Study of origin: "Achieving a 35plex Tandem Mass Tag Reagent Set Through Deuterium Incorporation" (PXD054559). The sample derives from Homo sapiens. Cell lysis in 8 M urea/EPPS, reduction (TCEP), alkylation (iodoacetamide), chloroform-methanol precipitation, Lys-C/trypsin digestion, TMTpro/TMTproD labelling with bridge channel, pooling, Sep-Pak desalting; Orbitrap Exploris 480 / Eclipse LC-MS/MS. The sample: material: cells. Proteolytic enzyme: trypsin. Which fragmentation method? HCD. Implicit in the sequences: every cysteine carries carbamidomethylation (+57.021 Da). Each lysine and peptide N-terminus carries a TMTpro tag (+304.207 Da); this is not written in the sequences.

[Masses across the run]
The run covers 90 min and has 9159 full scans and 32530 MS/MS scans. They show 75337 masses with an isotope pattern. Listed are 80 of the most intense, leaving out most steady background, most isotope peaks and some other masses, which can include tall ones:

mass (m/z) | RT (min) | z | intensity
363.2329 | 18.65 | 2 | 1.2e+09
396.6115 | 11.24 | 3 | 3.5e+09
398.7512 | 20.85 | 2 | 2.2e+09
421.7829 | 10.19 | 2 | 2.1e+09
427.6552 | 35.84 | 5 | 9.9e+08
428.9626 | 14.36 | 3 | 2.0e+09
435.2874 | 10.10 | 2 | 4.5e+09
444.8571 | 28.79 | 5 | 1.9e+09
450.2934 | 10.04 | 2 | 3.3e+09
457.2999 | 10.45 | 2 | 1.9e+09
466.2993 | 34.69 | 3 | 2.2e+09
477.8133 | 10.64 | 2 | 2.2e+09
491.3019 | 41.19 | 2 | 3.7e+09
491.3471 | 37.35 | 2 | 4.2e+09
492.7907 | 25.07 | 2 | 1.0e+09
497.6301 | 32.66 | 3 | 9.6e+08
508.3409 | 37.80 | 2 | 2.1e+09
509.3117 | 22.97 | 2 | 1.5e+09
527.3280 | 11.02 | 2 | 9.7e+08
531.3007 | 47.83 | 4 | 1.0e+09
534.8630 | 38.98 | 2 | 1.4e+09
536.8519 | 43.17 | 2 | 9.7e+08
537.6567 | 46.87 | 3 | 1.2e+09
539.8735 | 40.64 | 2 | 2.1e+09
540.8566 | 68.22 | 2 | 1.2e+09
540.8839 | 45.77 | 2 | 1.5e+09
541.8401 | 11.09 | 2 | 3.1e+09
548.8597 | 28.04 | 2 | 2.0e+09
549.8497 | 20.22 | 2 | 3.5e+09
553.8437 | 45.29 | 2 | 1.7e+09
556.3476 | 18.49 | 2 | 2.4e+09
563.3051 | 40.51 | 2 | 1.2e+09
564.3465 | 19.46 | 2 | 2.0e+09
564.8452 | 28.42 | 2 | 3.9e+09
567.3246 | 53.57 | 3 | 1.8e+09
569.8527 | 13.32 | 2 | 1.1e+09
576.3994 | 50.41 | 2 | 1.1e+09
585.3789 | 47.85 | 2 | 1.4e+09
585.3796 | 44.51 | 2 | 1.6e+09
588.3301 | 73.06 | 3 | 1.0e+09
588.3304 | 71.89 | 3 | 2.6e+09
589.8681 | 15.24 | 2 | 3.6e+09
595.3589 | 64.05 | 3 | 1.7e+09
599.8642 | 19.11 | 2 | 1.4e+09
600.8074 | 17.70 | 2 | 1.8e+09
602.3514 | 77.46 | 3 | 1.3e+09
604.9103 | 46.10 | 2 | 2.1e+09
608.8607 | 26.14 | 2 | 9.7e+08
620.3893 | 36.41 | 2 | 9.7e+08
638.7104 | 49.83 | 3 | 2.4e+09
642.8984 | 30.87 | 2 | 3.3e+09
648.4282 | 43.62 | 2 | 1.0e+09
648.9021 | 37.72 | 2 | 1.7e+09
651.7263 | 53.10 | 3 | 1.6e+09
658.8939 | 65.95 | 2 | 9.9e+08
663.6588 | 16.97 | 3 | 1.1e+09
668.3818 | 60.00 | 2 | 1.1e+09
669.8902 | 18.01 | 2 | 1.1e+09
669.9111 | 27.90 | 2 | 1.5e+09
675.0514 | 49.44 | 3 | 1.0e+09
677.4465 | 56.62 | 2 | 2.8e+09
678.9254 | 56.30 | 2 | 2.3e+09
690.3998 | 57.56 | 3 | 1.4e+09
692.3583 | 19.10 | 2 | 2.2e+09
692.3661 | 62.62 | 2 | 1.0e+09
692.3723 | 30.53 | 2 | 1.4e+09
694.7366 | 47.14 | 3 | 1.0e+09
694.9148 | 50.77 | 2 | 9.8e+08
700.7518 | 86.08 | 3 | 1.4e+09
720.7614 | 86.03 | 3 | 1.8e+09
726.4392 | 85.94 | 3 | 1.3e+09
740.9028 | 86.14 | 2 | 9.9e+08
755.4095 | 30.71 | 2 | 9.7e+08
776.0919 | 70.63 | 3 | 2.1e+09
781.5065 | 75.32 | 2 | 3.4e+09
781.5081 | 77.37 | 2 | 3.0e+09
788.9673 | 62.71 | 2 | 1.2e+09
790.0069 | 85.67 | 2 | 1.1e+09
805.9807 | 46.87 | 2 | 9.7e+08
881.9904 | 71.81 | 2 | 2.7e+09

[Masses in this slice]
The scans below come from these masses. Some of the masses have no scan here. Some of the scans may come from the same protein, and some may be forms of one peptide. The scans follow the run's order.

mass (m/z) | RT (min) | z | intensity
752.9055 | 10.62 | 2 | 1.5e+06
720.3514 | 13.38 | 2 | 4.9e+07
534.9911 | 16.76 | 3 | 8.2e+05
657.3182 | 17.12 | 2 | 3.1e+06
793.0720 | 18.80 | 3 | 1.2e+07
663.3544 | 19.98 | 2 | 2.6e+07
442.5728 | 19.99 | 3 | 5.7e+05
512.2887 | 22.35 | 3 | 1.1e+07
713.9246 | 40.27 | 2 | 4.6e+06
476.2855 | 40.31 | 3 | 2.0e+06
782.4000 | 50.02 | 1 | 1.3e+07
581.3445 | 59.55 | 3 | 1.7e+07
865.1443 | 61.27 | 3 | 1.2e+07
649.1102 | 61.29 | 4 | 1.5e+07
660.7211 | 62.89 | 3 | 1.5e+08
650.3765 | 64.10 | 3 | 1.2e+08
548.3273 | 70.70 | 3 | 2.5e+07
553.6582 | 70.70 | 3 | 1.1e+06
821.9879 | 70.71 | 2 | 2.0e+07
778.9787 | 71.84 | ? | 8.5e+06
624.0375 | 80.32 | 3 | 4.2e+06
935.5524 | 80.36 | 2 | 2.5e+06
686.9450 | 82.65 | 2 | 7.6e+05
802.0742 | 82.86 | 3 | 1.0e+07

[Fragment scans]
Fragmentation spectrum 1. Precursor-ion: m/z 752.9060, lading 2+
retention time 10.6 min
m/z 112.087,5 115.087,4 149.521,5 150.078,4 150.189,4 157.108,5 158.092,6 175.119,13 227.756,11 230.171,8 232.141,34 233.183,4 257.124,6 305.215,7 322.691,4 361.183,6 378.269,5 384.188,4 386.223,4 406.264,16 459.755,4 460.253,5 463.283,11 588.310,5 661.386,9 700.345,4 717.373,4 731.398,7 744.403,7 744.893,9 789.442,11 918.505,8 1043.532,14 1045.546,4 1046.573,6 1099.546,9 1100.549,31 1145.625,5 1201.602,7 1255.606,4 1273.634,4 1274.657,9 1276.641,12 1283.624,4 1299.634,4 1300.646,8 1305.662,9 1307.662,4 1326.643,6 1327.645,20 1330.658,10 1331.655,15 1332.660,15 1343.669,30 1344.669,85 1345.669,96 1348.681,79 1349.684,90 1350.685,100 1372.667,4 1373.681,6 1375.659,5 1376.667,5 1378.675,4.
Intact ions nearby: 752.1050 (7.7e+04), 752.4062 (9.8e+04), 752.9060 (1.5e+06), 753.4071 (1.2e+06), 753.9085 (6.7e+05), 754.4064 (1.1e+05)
Peak identities:
- 112.087: R-NH3 immonium
- 157.108: y1-H2O
- 158.092: y1-NH3
- 175.119: y1
- 232.141: y2
- 305.215: whole tag
- 361.183: y3
- 378.269: a1
- 406.264: b1
- 460.253: y4
- 463.283: b2
- 588.310: y5
- 661.386: b4
- 789.442: b5
- 1099.546: y10
Candidates:
1) TGPTQQQVEGR, probability 0.99
From: MAPK regulated corepressor interacting protein 2 (MCRIP2, Q9BUT9)

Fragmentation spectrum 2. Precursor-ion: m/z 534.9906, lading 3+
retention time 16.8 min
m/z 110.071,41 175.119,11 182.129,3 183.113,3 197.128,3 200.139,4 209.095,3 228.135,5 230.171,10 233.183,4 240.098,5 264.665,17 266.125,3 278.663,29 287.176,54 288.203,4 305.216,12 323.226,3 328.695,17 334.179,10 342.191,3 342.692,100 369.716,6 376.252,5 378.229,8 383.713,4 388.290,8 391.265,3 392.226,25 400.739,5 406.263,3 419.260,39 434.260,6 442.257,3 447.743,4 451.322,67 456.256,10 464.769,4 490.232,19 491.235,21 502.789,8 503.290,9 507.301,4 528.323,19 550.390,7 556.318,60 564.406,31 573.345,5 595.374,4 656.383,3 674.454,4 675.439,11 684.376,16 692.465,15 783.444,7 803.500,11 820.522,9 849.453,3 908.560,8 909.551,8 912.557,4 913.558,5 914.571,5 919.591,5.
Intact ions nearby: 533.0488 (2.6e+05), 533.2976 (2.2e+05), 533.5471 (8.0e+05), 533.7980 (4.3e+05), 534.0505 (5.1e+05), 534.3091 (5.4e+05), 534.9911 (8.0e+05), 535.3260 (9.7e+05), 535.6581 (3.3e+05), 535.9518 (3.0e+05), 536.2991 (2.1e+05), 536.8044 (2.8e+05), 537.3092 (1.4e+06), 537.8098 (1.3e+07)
Peak identities:
- 110.071: H immonium
- 200.139: int(QV-CO)
- 228.135: int(QV)
- 266.125: int(HQ)
- 278.663: b2++
- 305.216: whole tag
- 334.179: b3-NH3++
- 342.692: b3++
- 383.713: b4-NH3++
- 391.265: a1
- 392.226: b4++
- 419.260: b1
- 447.743: b5-NH3++
- 451.322: y1
- 456.256: b5++
- 528.323: a2
- 556.318: b2
- 564.406: y2
- 656.383: a3
- 674.454: y3-H2O
- 675.439: y3-NH3
- 684.376: b3
- 692.465: y3
- 783.444: b4
- 803.500: y4-NH3
- 820.522: y4
- 919.591: y5
Candidates:
1) NHQVQQLK, probability 0.99
From: Pericentrin (PCNT, O95613)

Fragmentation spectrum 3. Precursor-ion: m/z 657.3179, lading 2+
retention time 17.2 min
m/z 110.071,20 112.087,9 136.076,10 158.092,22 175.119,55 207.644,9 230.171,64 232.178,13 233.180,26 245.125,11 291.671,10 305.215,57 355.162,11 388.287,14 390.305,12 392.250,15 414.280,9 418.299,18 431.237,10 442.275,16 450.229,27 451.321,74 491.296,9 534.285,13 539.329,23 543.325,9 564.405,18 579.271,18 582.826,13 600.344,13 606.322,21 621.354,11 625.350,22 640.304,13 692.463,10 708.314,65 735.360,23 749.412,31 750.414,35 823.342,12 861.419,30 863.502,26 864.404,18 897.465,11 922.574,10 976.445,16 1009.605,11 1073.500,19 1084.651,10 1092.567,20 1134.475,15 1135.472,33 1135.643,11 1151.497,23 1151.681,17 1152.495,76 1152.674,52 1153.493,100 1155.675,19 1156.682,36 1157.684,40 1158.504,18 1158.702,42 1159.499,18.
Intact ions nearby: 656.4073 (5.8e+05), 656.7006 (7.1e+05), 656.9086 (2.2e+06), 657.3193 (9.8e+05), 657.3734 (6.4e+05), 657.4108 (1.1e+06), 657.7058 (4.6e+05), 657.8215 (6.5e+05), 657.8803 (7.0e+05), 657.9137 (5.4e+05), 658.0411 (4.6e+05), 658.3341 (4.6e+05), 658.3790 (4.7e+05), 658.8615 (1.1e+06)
Peak identities:
- 112.087: R-NH3 immonium
- 158.092: y1-NH3
- 175.119: y1
- 245.125: y2-NH3
- 305.215: whole tag
- 450.229: y4
- 491.296: b1
- 579.271: y5
- 606.322: b2
- 708.314: y6
- 735.360: b3
- 823.342: y7
- 864.404: b4
Candidates:
1) WDEETSSR, probability 0.99
From: 1-phosphatidylinositol 4,5-bisphosphate phosphodiesterase beta-3 (PLCB3, Q01970)

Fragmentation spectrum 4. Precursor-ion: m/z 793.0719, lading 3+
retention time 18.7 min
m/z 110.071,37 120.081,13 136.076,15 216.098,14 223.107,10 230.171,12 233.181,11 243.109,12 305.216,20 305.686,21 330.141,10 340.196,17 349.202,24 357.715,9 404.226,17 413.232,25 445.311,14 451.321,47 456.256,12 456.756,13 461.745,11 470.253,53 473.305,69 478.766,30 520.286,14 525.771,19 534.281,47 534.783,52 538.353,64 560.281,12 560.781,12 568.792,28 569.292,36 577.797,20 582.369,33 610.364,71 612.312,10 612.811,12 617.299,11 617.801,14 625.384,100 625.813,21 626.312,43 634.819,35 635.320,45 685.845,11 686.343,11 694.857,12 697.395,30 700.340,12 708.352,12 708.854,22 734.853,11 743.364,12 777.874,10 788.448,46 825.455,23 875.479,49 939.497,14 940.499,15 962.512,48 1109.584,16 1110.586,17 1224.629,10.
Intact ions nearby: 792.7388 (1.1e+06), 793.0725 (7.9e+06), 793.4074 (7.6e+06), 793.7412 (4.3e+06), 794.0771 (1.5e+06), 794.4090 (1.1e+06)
Peak identities:
- 110.071: H immonium
- 120.081: F immonium
- 136.076: Y immonium
- 216.098: int(SQ)
- 243.109: int(QN)
- 305.216: whole tag
- 305.686: b3++
- 330.141: int(SQN)
- 340.196: b4-H2O++
- 349.202: b4++
- 404.226: b5-H2O++
- 413.232: b5++
- 445.311: a2
- 451.321: y1
- 470.253: b6++
- 473.305: b2
- 525.771: b7-NH3++
- 534.281: b7++
- 534.783: b7++ iso1
- 538.353: y2
- 568.792: b8-H2O++
- 569.292: b8-H2O++ iso1
- 577.797: b8++
- 582.369: a3
- 610.364: b3
- 612.312: y8++
- 612.811: y8++ iso1
- 625.384: y3
- 625.813: b9-H2O++
- 626.312: b9-NH3++
- 634.819: b9++
- 635.320: b9++ iso1
- 697.395: b4
- 708.352: b10++
- 788.448: y4
- 825.455: b5
- 875.479: y5
- 939.497: b6
- 940.499: b6 iso1
- 962.512: y6
- 1109.584: y7
- 1110.586: y7 iso1
Candidates:
1) PAHSQNQSNFSSYSSK, probability 0.99
From: Tight junction protein 1 (TJP1, Q07157)

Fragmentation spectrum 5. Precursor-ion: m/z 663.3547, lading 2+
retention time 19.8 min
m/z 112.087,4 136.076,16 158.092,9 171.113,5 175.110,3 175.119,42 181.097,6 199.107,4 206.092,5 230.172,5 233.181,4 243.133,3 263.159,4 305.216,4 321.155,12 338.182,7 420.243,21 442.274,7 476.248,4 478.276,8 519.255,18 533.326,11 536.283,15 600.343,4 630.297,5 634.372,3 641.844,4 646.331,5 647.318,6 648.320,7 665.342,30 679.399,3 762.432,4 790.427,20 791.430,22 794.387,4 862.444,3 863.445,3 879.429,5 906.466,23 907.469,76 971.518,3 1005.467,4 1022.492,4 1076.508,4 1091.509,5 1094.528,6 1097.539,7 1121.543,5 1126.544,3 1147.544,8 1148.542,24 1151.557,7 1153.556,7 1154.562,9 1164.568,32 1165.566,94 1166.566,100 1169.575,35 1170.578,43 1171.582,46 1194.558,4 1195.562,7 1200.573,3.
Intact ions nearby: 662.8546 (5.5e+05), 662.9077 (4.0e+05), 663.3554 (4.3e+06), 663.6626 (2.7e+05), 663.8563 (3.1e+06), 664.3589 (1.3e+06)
Peak identities:
- 112.087: R-NH3 immonium
- 136.076: Y immonium
- 158.092: y1-NH3
- 175.119: y1
- 305.216: whole tag
- 321.155: y2-NH3
- 338.182: y2
- 420.243: b1
- 519.255: y4-NH3
- 533.326: b2
- 536.283: y4
- 634.372: a3
- 646.331: y5-H2O
- 647.318: y5-NH3
- 762.432: a4
- 790.427: b4
- 906.466: y7
Candidates:
1) DLEQPTYR, probability 0.95
From: Tight junction protein 1 (TJP1, Q07157)

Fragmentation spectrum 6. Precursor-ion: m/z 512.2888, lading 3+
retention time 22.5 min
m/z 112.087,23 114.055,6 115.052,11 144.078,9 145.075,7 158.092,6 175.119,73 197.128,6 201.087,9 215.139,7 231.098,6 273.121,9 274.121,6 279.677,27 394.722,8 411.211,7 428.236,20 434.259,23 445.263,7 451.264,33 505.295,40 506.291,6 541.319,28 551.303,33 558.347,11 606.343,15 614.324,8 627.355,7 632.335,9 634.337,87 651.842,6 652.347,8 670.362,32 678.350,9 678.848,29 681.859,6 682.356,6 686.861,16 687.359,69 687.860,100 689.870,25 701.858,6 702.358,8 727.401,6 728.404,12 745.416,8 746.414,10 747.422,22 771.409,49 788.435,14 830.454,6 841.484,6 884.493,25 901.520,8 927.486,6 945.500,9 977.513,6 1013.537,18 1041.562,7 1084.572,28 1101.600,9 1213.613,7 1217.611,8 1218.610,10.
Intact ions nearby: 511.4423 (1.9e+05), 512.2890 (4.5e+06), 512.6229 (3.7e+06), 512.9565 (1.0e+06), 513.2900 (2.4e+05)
Peak identities:
- 112.087: R-NH3 immonium
- 158.092: y1-NH3
- 175.119: y1
- 197.128: int(LT-H2O)
- 201.087: int(AE)
- 215.139: int(LT)
- 231.098: int(TE)
- 279.677: y4++
- 394.722: y6++
- 428.236: y3-NH3
- 434.259: b1
- 445.263: y3
- 451.264: y7++
- 505.295: b2
- 541.319: y4-NH3
- 551.303: y9++
- 558.347: y4
- 606.343: a3
- 634.337: b3
- 670.362: y5-NH3
- 747.422: b4
- 771.409: y6-NH3
- 788.435: y6
- 830.454: b5-H2O
- 884.493: y7-NH3
- 901.520: y7
- 977.513: b6
- 1013.537: y8-NH3
- 1084.572: y9-NH3
- 1101.600: y9
Candidates:
1) EAELTEINRR, probability 0.99
From: 1-phosphatidylinositol 4,5-bisphosphate phosphodiesterase beta-3 (PLCB3, Q01970)

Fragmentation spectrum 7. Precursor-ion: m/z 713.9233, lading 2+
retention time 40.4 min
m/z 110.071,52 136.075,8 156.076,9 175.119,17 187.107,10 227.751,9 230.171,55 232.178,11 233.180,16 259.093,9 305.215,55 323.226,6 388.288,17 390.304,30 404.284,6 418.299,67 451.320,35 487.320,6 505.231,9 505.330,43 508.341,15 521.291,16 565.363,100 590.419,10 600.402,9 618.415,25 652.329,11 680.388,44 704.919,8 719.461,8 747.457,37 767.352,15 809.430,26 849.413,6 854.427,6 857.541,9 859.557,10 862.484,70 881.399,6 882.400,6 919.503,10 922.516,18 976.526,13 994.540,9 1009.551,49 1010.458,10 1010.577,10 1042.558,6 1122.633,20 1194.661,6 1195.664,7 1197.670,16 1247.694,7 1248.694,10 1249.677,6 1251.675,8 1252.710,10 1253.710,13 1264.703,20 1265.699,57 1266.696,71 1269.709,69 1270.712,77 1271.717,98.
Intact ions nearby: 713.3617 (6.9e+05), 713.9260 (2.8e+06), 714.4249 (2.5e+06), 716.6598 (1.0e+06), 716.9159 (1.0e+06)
Peak identities:
- 305.215: whole tag
- 390.304: a1
- 418.299: b1
- 451.320: y1
- 487.320: b2-H2O
- 505.330: b2
- 508.341: y2
- 565.363: y3
- 590.419: a3
- 600.402: b3-H2O
- 618.415: b3
- 680.388: y4
- 704.919: parent-H2O++
- 719.461: a4
- 747.457: b4
- 809.430: y5
- 862.484: b5
- 919.503: b6
- 922.516: y6
- 976.526: b7
- 1009.551: y7
Candidates:
1) LSLEDGGK, probability 0.99
From: Pericentrin (PCNT, O95613)

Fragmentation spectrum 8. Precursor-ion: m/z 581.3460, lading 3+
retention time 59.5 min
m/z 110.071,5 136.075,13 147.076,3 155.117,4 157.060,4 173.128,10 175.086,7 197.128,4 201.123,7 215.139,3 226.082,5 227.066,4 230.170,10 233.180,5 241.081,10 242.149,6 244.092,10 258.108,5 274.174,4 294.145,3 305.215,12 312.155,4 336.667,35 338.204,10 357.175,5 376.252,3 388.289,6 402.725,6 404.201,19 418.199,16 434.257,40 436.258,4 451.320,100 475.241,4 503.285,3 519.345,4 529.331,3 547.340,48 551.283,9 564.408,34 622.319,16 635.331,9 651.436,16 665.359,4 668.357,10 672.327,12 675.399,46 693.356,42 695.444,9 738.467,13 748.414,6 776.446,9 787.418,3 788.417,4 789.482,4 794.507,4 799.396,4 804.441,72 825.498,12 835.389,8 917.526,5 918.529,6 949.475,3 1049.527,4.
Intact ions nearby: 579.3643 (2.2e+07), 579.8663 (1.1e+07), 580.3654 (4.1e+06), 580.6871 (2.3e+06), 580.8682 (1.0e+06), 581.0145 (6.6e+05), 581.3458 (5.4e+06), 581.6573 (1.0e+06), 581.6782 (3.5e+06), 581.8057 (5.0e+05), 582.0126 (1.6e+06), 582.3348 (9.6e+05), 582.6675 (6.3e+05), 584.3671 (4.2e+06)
Peak identities:
- 173.128: int(LS-CO)
- 201.123: int(LS)
- 242.149: int(LQ)
- 258.108: int(QE)
- 305.215: whole tag
- 434.257: b1
- 451.320: y1
- 519.345: a2
- 529.331: b2-H2O
- 547.340: b2
- 564.408: y2
- 651.436: y3
- 675.399: b3
- 738.467: y4
- 776.446: a4
- 787.418: b4-NH3
- 804.441: b4
- 825.498: y5
- 917.526: b5
- 918.529: b5 iso1
Candidates:
1) ELQELSSSIK, probability 0.99
From: E3 UFM1-protein ligase 1 (UFL1, O94874)

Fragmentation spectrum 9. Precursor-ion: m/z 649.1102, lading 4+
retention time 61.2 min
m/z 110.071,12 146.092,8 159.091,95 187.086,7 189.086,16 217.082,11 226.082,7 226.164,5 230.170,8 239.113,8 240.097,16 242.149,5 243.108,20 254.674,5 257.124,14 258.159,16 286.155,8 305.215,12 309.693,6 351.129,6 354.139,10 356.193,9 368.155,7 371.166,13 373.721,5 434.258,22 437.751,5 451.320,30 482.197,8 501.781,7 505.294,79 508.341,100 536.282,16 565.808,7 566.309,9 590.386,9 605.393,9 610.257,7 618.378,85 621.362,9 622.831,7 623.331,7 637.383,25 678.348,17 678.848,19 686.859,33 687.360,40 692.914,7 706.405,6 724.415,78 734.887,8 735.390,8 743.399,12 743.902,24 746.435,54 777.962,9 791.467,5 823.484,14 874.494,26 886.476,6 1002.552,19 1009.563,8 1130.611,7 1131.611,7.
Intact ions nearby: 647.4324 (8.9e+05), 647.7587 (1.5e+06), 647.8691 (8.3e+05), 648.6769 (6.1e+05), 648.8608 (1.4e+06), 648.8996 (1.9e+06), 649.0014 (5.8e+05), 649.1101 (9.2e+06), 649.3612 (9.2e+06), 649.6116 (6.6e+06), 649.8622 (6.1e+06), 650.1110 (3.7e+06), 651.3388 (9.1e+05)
Peak identities:
- 159.091: W immonium
- 189.086: int(SE-CO)
- 217.082: int(SE)
- 226.164: y1++
- 242.149: int(IQ)
- 243.108: int(QN)
- 254.674: y2++
- 257.124: int(QQ)
- 258.159: int(VW-CO)
- 286.155: int(VW)
- 305.215: whole tag
- 356.193: int(NQL)
- 371.166: int(QQN)
- 434.258: b1
- 451.320: y1
- 505.294: b2
- 508.341: y2
- 590.386: a3
- 618.378: b3
- 637.383: y3
- 706.405: y4-H2O
- 724.415: y4
- 746.435: b4
- 823.484: y5
- 874.494: b5
- 1002.552: b6
- 1009.563: y6
- 1130.611: b7
- 1131.611: b7 iso1
Candidates:
1) EAIQQQQNQLVWVSEGK, probability 0.99
From: Tight junction protein 1 (TJP1, Q07157)

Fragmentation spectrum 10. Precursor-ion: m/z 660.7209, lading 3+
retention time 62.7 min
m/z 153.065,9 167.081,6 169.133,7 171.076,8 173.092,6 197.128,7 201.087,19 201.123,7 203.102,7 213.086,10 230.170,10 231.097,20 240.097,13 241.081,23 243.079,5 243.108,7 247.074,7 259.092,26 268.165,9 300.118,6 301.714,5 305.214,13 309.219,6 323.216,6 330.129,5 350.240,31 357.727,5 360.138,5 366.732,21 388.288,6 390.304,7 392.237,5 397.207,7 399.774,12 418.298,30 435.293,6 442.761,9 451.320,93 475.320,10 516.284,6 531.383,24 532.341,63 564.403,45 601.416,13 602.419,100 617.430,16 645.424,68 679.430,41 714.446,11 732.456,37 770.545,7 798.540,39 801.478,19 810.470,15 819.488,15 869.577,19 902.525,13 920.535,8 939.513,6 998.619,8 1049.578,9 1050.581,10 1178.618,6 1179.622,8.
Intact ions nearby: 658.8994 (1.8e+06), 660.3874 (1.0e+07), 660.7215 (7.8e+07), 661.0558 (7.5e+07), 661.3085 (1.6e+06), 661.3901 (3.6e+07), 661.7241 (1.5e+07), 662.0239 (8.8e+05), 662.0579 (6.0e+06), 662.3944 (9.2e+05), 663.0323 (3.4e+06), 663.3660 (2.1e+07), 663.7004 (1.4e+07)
Peak identities: no ion series assigned
Candidates: none found

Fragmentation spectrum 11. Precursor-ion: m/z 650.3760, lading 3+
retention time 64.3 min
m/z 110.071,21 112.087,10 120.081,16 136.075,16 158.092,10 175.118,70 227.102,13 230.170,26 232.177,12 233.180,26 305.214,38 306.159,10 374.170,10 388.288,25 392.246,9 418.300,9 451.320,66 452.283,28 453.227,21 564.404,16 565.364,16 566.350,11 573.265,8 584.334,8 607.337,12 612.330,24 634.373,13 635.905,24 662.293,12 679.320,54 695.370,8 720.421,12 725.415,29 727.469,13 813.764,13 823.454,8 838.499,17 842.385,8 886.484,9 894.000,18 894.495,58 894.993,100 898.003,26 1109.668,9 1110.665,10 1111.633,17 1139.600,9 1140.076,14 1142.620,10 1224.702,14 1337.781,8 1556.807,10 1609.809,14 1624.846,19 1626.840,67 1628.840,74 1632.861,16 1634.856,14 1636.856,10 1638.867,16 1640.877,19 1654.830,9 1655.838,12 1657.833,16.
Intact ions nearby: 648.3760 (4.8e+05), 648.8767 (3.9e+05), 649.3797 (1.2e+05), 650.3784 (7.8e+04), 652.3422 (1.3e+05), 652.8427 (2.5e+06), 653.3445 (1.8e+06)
Peak identities:
- 112.087: R-NH3 immonium
- 120.081: F immonium
- 136.075: Y immonium
- 158.092: y1-NH3
- 175.118: y1
- 305.214: whole tag
- 306.159: y2
- 374.170: int(PEF)
- 392.246: b1
- 453.227: y3
- 584.334: a3
- 612.330: b3
- 635.905: b6++
- 662.293: y5-NH3
- 679.320: y5
- 725.415: b4
- 838.499: b5
- 1111.633: y6
- 1224.702: y7
- 1337.781: y8
Candidates:
1) SGYLLKPEFMR, probability 0.99
From: 1-phosphatidylinositol 4,5-bisphosphate phosphodiesterase beta-3 (PLCB3, Q01970)

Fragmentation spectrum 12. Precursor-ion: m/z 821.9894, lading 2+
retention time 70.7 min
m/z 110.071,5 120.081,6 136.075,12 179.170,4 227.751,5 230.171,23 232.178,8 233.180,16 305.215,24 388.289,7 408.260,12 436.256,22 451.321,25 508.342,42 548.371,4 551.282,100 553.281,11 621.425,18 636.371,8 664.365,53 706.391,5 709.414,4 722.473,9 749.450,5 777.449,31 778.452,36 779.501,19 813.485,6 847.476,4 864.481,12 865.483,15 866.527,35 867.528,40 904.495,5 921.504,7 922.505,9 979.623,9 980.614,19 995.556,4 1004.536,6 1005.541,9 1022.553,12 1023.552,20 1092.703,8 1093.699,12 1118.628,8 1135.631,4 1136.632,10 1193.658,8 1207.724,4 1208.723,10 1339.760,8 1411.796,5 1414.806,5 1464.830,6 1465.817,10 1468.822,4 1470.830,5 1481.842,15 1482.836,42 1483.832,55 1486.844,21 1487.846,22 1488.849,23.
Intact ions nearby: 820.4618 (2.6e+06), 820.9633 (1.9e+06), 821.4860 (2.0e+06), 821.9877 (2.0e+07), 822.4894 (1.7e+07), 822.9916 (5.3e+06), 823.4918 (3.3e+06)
Peak identities:
- 305.215: whole tag
- 408.260: a1
- 436.256: b1
- 451.321: y1
- 508.342: y2
- 551.282: b2
- 621.425: y3
- 636.371: a3
- 664.365: b3
- 722.473: y4
- 777.449: b4
- 779.501: y5
- 864.481: b5
- 866.527: y6
- 921.504: b6
- 1004.536: b7-H2O
- 1022.553: b7
- 1092.703: y8
- 1135.631: b8
- 1207.724: y9
Candidates:
1) MDIISGTLGK, probability 0.99
From: 5-aminolevulinate synthase, non-specific, mitochondrial (ALAS1, P13196)

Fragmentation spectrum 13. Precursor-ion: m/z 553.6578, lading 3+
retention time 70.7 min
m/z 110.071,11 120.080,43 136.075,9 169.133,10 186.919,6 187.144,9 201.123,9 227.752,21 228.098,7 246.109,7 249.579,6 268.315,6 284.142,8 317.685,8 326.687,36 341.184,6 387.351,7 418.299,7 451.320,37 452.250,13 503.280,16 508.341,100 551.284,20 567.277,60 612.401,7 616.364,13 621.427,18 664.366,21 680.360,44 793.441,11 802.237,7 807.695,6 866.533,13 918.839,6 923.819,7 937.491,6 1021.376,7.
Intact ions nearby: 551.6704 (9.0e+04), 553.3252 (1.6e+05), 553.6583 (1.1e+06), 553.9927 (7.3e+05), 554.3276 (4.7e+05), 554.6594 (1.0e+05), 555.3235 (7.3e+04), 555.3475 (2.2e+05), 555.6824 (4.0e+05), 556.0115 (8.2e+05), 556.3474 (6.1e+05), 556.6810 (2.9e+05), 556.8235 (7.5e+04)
Relative to scan 12, the neutral mass is about 15.99 Da heavier. Recurring here: that scan's y1, y2, y3 and y6. Shifted by that mass: scan 12's b1 to 452.250, b2 to 567.277, b3 to 680.360, b4 to 793.441, b6 to 937.491.
Peak identities:
- 201.123: int(IS)
- 228.098: int(SGT-H2O)
- 246.109: int(SGT)
- 451.320: y1
- 452.250: b1
- 503.280: b2-CH4SO
- 508.341: y2
- 567.277: b2
- 616.364: b3-CH4SO
- 621.427: y3
- 680.360: b3
- 793.441: b4
- 866.533: y6
- 937.491: b6
Candidates:
1) M[Oxidation]DIISGTLGK, probability 0.99
From: 5-aminolevulinate synthase, non-specific, mitochondrial (ALAS1, P13196)

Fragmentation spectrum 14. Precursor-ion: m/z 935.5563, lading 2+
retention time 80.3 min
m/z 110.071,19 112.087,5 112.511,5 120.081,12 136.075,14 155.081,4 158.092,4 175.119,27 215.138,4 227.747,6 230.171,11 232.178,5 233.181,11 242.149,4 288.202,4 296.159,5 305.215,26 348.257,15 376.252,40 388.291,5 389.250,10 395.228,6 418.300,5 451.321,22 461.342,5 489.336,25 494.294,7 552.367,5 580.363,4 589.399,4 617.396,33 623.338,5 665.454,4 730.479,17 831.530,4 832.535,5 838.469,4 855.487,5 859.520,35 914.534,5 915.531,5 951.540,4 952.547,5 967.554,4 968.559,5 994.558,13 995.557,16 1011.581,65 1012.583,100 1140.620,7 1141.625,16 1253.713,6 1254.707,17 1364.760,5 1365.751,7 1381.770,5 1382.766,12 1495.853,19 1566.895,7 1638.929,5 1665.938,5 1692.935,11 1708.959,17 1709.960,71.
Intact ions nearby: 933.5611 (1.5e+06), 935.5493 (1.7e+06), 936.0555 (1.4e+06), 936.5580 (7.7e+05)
Peak identities:
- 112.087: R-NH3 immonium
- 158.092: y1-NH3
- 175.119: y1
- 288.202: y2
- 296.159: int(PPT)
- 305.215: whole tag
- 348.257: a1
- 376.252: b1
- 389.250: y3
- 395.228: int(PPTV)
- 461.342: a2
- 489.336: b2
- 589.399: a3
- 617.396: b3
- 623.338: int(PPTVVE)
- 730.479: b4
- 831.530: a5
- 859.520: b5
- 914.534: y8
- 915.531: y8 iso1
- 994.558: y9-NH3
- 995.557: y9-NH3 iso1
- 1011.581: y9
- 1140.620: y10
- 1253.713: y11
- 1364.760: y12-NH3
- 1381.770: y12
Candidates:
1) ALQLEPPTVVETLR, probability 0.99
From: 1-phosphatidylinositol 4,5-bisphosphate phosphodiesterase beta-3 (PLCB3, Q01970)

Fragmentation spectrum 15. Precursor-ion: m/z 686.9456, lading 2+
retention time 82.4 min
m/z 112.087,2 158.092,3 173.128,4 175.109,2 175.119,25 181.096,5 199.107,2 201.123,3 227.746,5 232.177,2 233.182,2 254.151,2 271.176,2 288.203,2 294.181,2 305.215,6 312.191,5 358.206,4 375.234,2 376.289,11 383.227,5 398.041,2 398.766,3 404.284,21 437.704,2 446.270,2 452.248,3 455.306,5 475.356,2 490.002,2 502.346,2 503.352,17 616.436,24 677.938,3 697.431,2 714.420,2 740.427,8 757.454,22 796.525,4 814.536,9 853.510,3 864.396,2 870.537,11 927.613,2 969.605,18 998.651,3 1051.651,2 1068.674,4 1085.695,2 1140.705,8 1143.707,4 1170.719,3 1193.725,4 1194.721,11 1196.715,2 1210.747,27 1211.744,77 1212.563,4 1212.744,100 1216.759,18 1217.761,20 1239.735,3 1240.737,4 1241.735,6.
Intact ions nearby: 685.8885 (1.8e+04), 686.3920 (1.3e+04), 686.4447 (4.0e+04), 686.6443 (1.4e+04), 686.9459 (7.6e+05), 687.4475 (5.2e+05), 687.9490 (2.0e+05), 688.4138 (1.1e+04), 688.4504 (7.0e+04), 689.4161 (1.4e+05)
Peak identities:
- 112.087: R-NH3 immonium
- 158.092: y1-NH3
- 175.119: y1
- 271.176: y2-NH3
- 288.203: y2
- 294.181: int(LPT-H2O)
- 305.215: whole tag
- 312.191: int(LPT)
- 358.206: y3-NH3
- 375.234: y3
- 376.289: a1
- 383.227: int(PTLA)
- 404.284: b1
- 446.270: y4
- 475.356: a2
- 503.352: b2
- 616.436: b3
- 677.938: parent-H2O++
- 740.427: y7-NH3
- 757.454: y7
- 796.525: b5-H2O
- 814.536: b5
- 853.510: y8-NH3
- 870.537: y8
- 927.613: b6
- 969.605: y9
- 998.651: b7
- 1085.695: b8
Candidates:
1) VVLPTLASLR, probability 0.99
From: 1-phosphatidylinositol 4,5-bisphosphate phosphodiesterase beta-3 (PLCB3, Q01970)

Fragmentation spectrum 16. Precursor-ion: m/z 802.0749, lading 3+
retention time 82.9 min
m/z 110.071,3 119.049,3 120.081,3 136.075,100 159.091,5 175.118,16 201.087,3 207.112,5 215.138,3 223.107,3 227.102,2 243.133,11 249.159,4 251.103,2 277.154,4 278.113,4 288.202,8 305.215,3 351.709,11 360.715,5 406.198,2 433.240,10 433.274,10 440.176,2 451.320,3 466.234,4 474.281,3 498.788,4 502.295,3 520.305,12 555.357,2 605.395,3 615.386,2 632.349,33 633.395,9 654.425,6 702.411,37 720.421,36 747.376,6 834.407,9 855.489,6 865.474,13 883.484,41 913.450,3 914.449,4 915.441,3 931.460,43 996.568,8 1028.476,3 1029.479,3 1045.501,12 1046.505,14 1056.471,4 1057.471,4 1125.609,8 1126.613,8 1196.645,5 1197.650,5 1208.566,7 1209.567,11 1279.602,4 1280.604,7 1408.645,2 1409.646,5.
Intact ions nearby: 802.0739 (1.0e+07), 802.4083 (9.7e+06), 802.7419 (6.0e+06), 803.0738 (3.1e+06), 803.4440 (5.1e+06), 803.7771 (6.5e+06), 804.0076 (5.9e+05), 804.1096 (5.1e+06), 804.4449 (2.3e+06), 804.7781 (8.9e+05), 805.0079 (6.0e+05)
Peak identities:
- 136.075: Y immonium
- 159.091: W immonium
- 175.118: y1
- 201.087: int(EA)
- 215.138: int(LE-CO)
- 223.107: int(SY-CO)
- 243.133: int(LE)
- 249.159: int(YL-CO)
- 251.103: int(SY)
- 277.154: int(YL)
- 278.113: int(YN)
- 288.202: y2
- 305.215: whole tag
- 406.198: int(YLE)
- 433.274: b1
- 466.234: y8++
- 474.281: y3
- 502.295: b2-H2O
- 520.305: b2
- 605.395: a3
- 632.349: y5
- 702.411: b4-H2O
- 720.421: b4
- 747.376: y6
- 834.407: y7
- 855.489: a5
- 865.474: b5-H2O
- 883.484: b5
- 913.450: y8-H2O
- 931.460: y8
- 996.568: b6
- 1028.476: y9-NH3
- 1029.479: y9-NH3 iso1
- 1045.501: y9
- 1046.505: y9 iso1
- 1125.609: b7
- 1126.613: b7 iso1
- 1196.645: b8
- 1197.650: b8 iso1
- 1208.566: y10
- 1209.567: y10 iso1
- 1279.602: y11
- 1408.645: y12
Candidates:
1) QSLSYLEAYNPSDGTWLR, probability 0.99
From: Kelch-like ECH-associated protein 1 (KEAP1, Q14145)

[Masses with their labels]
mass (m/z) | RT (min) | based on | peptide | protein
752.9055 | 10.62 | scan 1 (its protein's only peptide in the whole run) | TGPTQQQVEGR | MCRIP2 (rests on one peptide)
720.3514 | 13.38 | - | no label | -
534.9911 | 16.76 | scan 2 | NHQVQQLK | PCNT
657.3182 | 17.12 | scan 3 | WDEETSSR | PLCB3
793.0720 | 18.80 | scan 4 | PAHSQNQSNFSSYSSK | TJP1
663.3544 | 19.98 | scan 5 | DLEQPTYR | TJP1
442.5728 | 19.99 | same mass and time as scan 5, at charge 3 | DLEQPTYR | TJP1
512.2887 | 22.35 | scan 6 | EAELTEINRR | PLCB3
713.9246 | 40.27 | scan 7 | LSLEDGGK | PCNT
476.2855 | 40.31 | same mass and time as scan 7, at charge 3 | LSLEDGGK | PCNT
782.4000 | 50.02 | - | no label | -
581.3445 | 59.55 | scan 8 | ELQELSSSIK | UFL1
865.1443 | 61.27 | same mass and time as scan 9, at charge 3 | EAIQQQQNQLVWVSEGK | TJP1
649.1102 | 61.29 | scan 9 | EAIQQQQNQLVWVSEGK | TJP1
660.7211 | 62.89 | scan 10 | no label | -
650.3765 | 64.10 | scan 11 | SGYLLKPEFMR | PLCB3
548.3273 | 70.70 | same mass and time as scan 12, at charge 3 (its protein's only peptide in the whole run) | MDIISGTLGK | ALAS1 (rests on one peptide)
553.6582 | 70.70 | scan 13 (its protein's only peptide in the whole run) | M[Oxidation]DIISGTLGK | ALAS1 (rests on one peptide)
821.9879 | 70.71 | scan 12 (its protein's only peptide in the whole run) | MDIISGTLGK | ALAS1 (rests on one peptide)
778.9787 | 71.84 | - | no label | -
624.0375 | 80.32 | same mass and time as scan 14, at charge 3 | ALQLEPPTVVETLR | PLCB3
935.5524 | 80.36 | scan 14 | ALQLEPPTVVETLR | PLCB3
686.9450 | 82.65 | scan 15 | VVLPTLASLR | PLCB3
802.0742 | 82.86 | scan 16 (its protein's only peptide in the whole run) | QSLSYLEAYNPSDGTWLR | KEAP1 (rests on one peptide)

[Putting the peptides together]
- Scans 2 and 7: 2 peptides of Pericentrin (PCNT, O95613). These scans cover residues 1099-1106 and 2043-2050 of its 3336 residues.
- Scans 3, 6, 11, 14 and 15: 5 peptides of 1-phosphatidylinositol 4,5-bisphosphate phosphodiesterase beta-3 (PLCB3, Q01970). These scans cover residues 10-23, 31-38, 696-706, 786-795 and 1118-1127 of its 1234 residues.
- Scans 4, 5 and 9: 3 peptides of Tight junction protein 1 (TJP1, Q07157). These scans cover residues 788-804, 1053-1060 and 1386-1401 of its 1748 residues.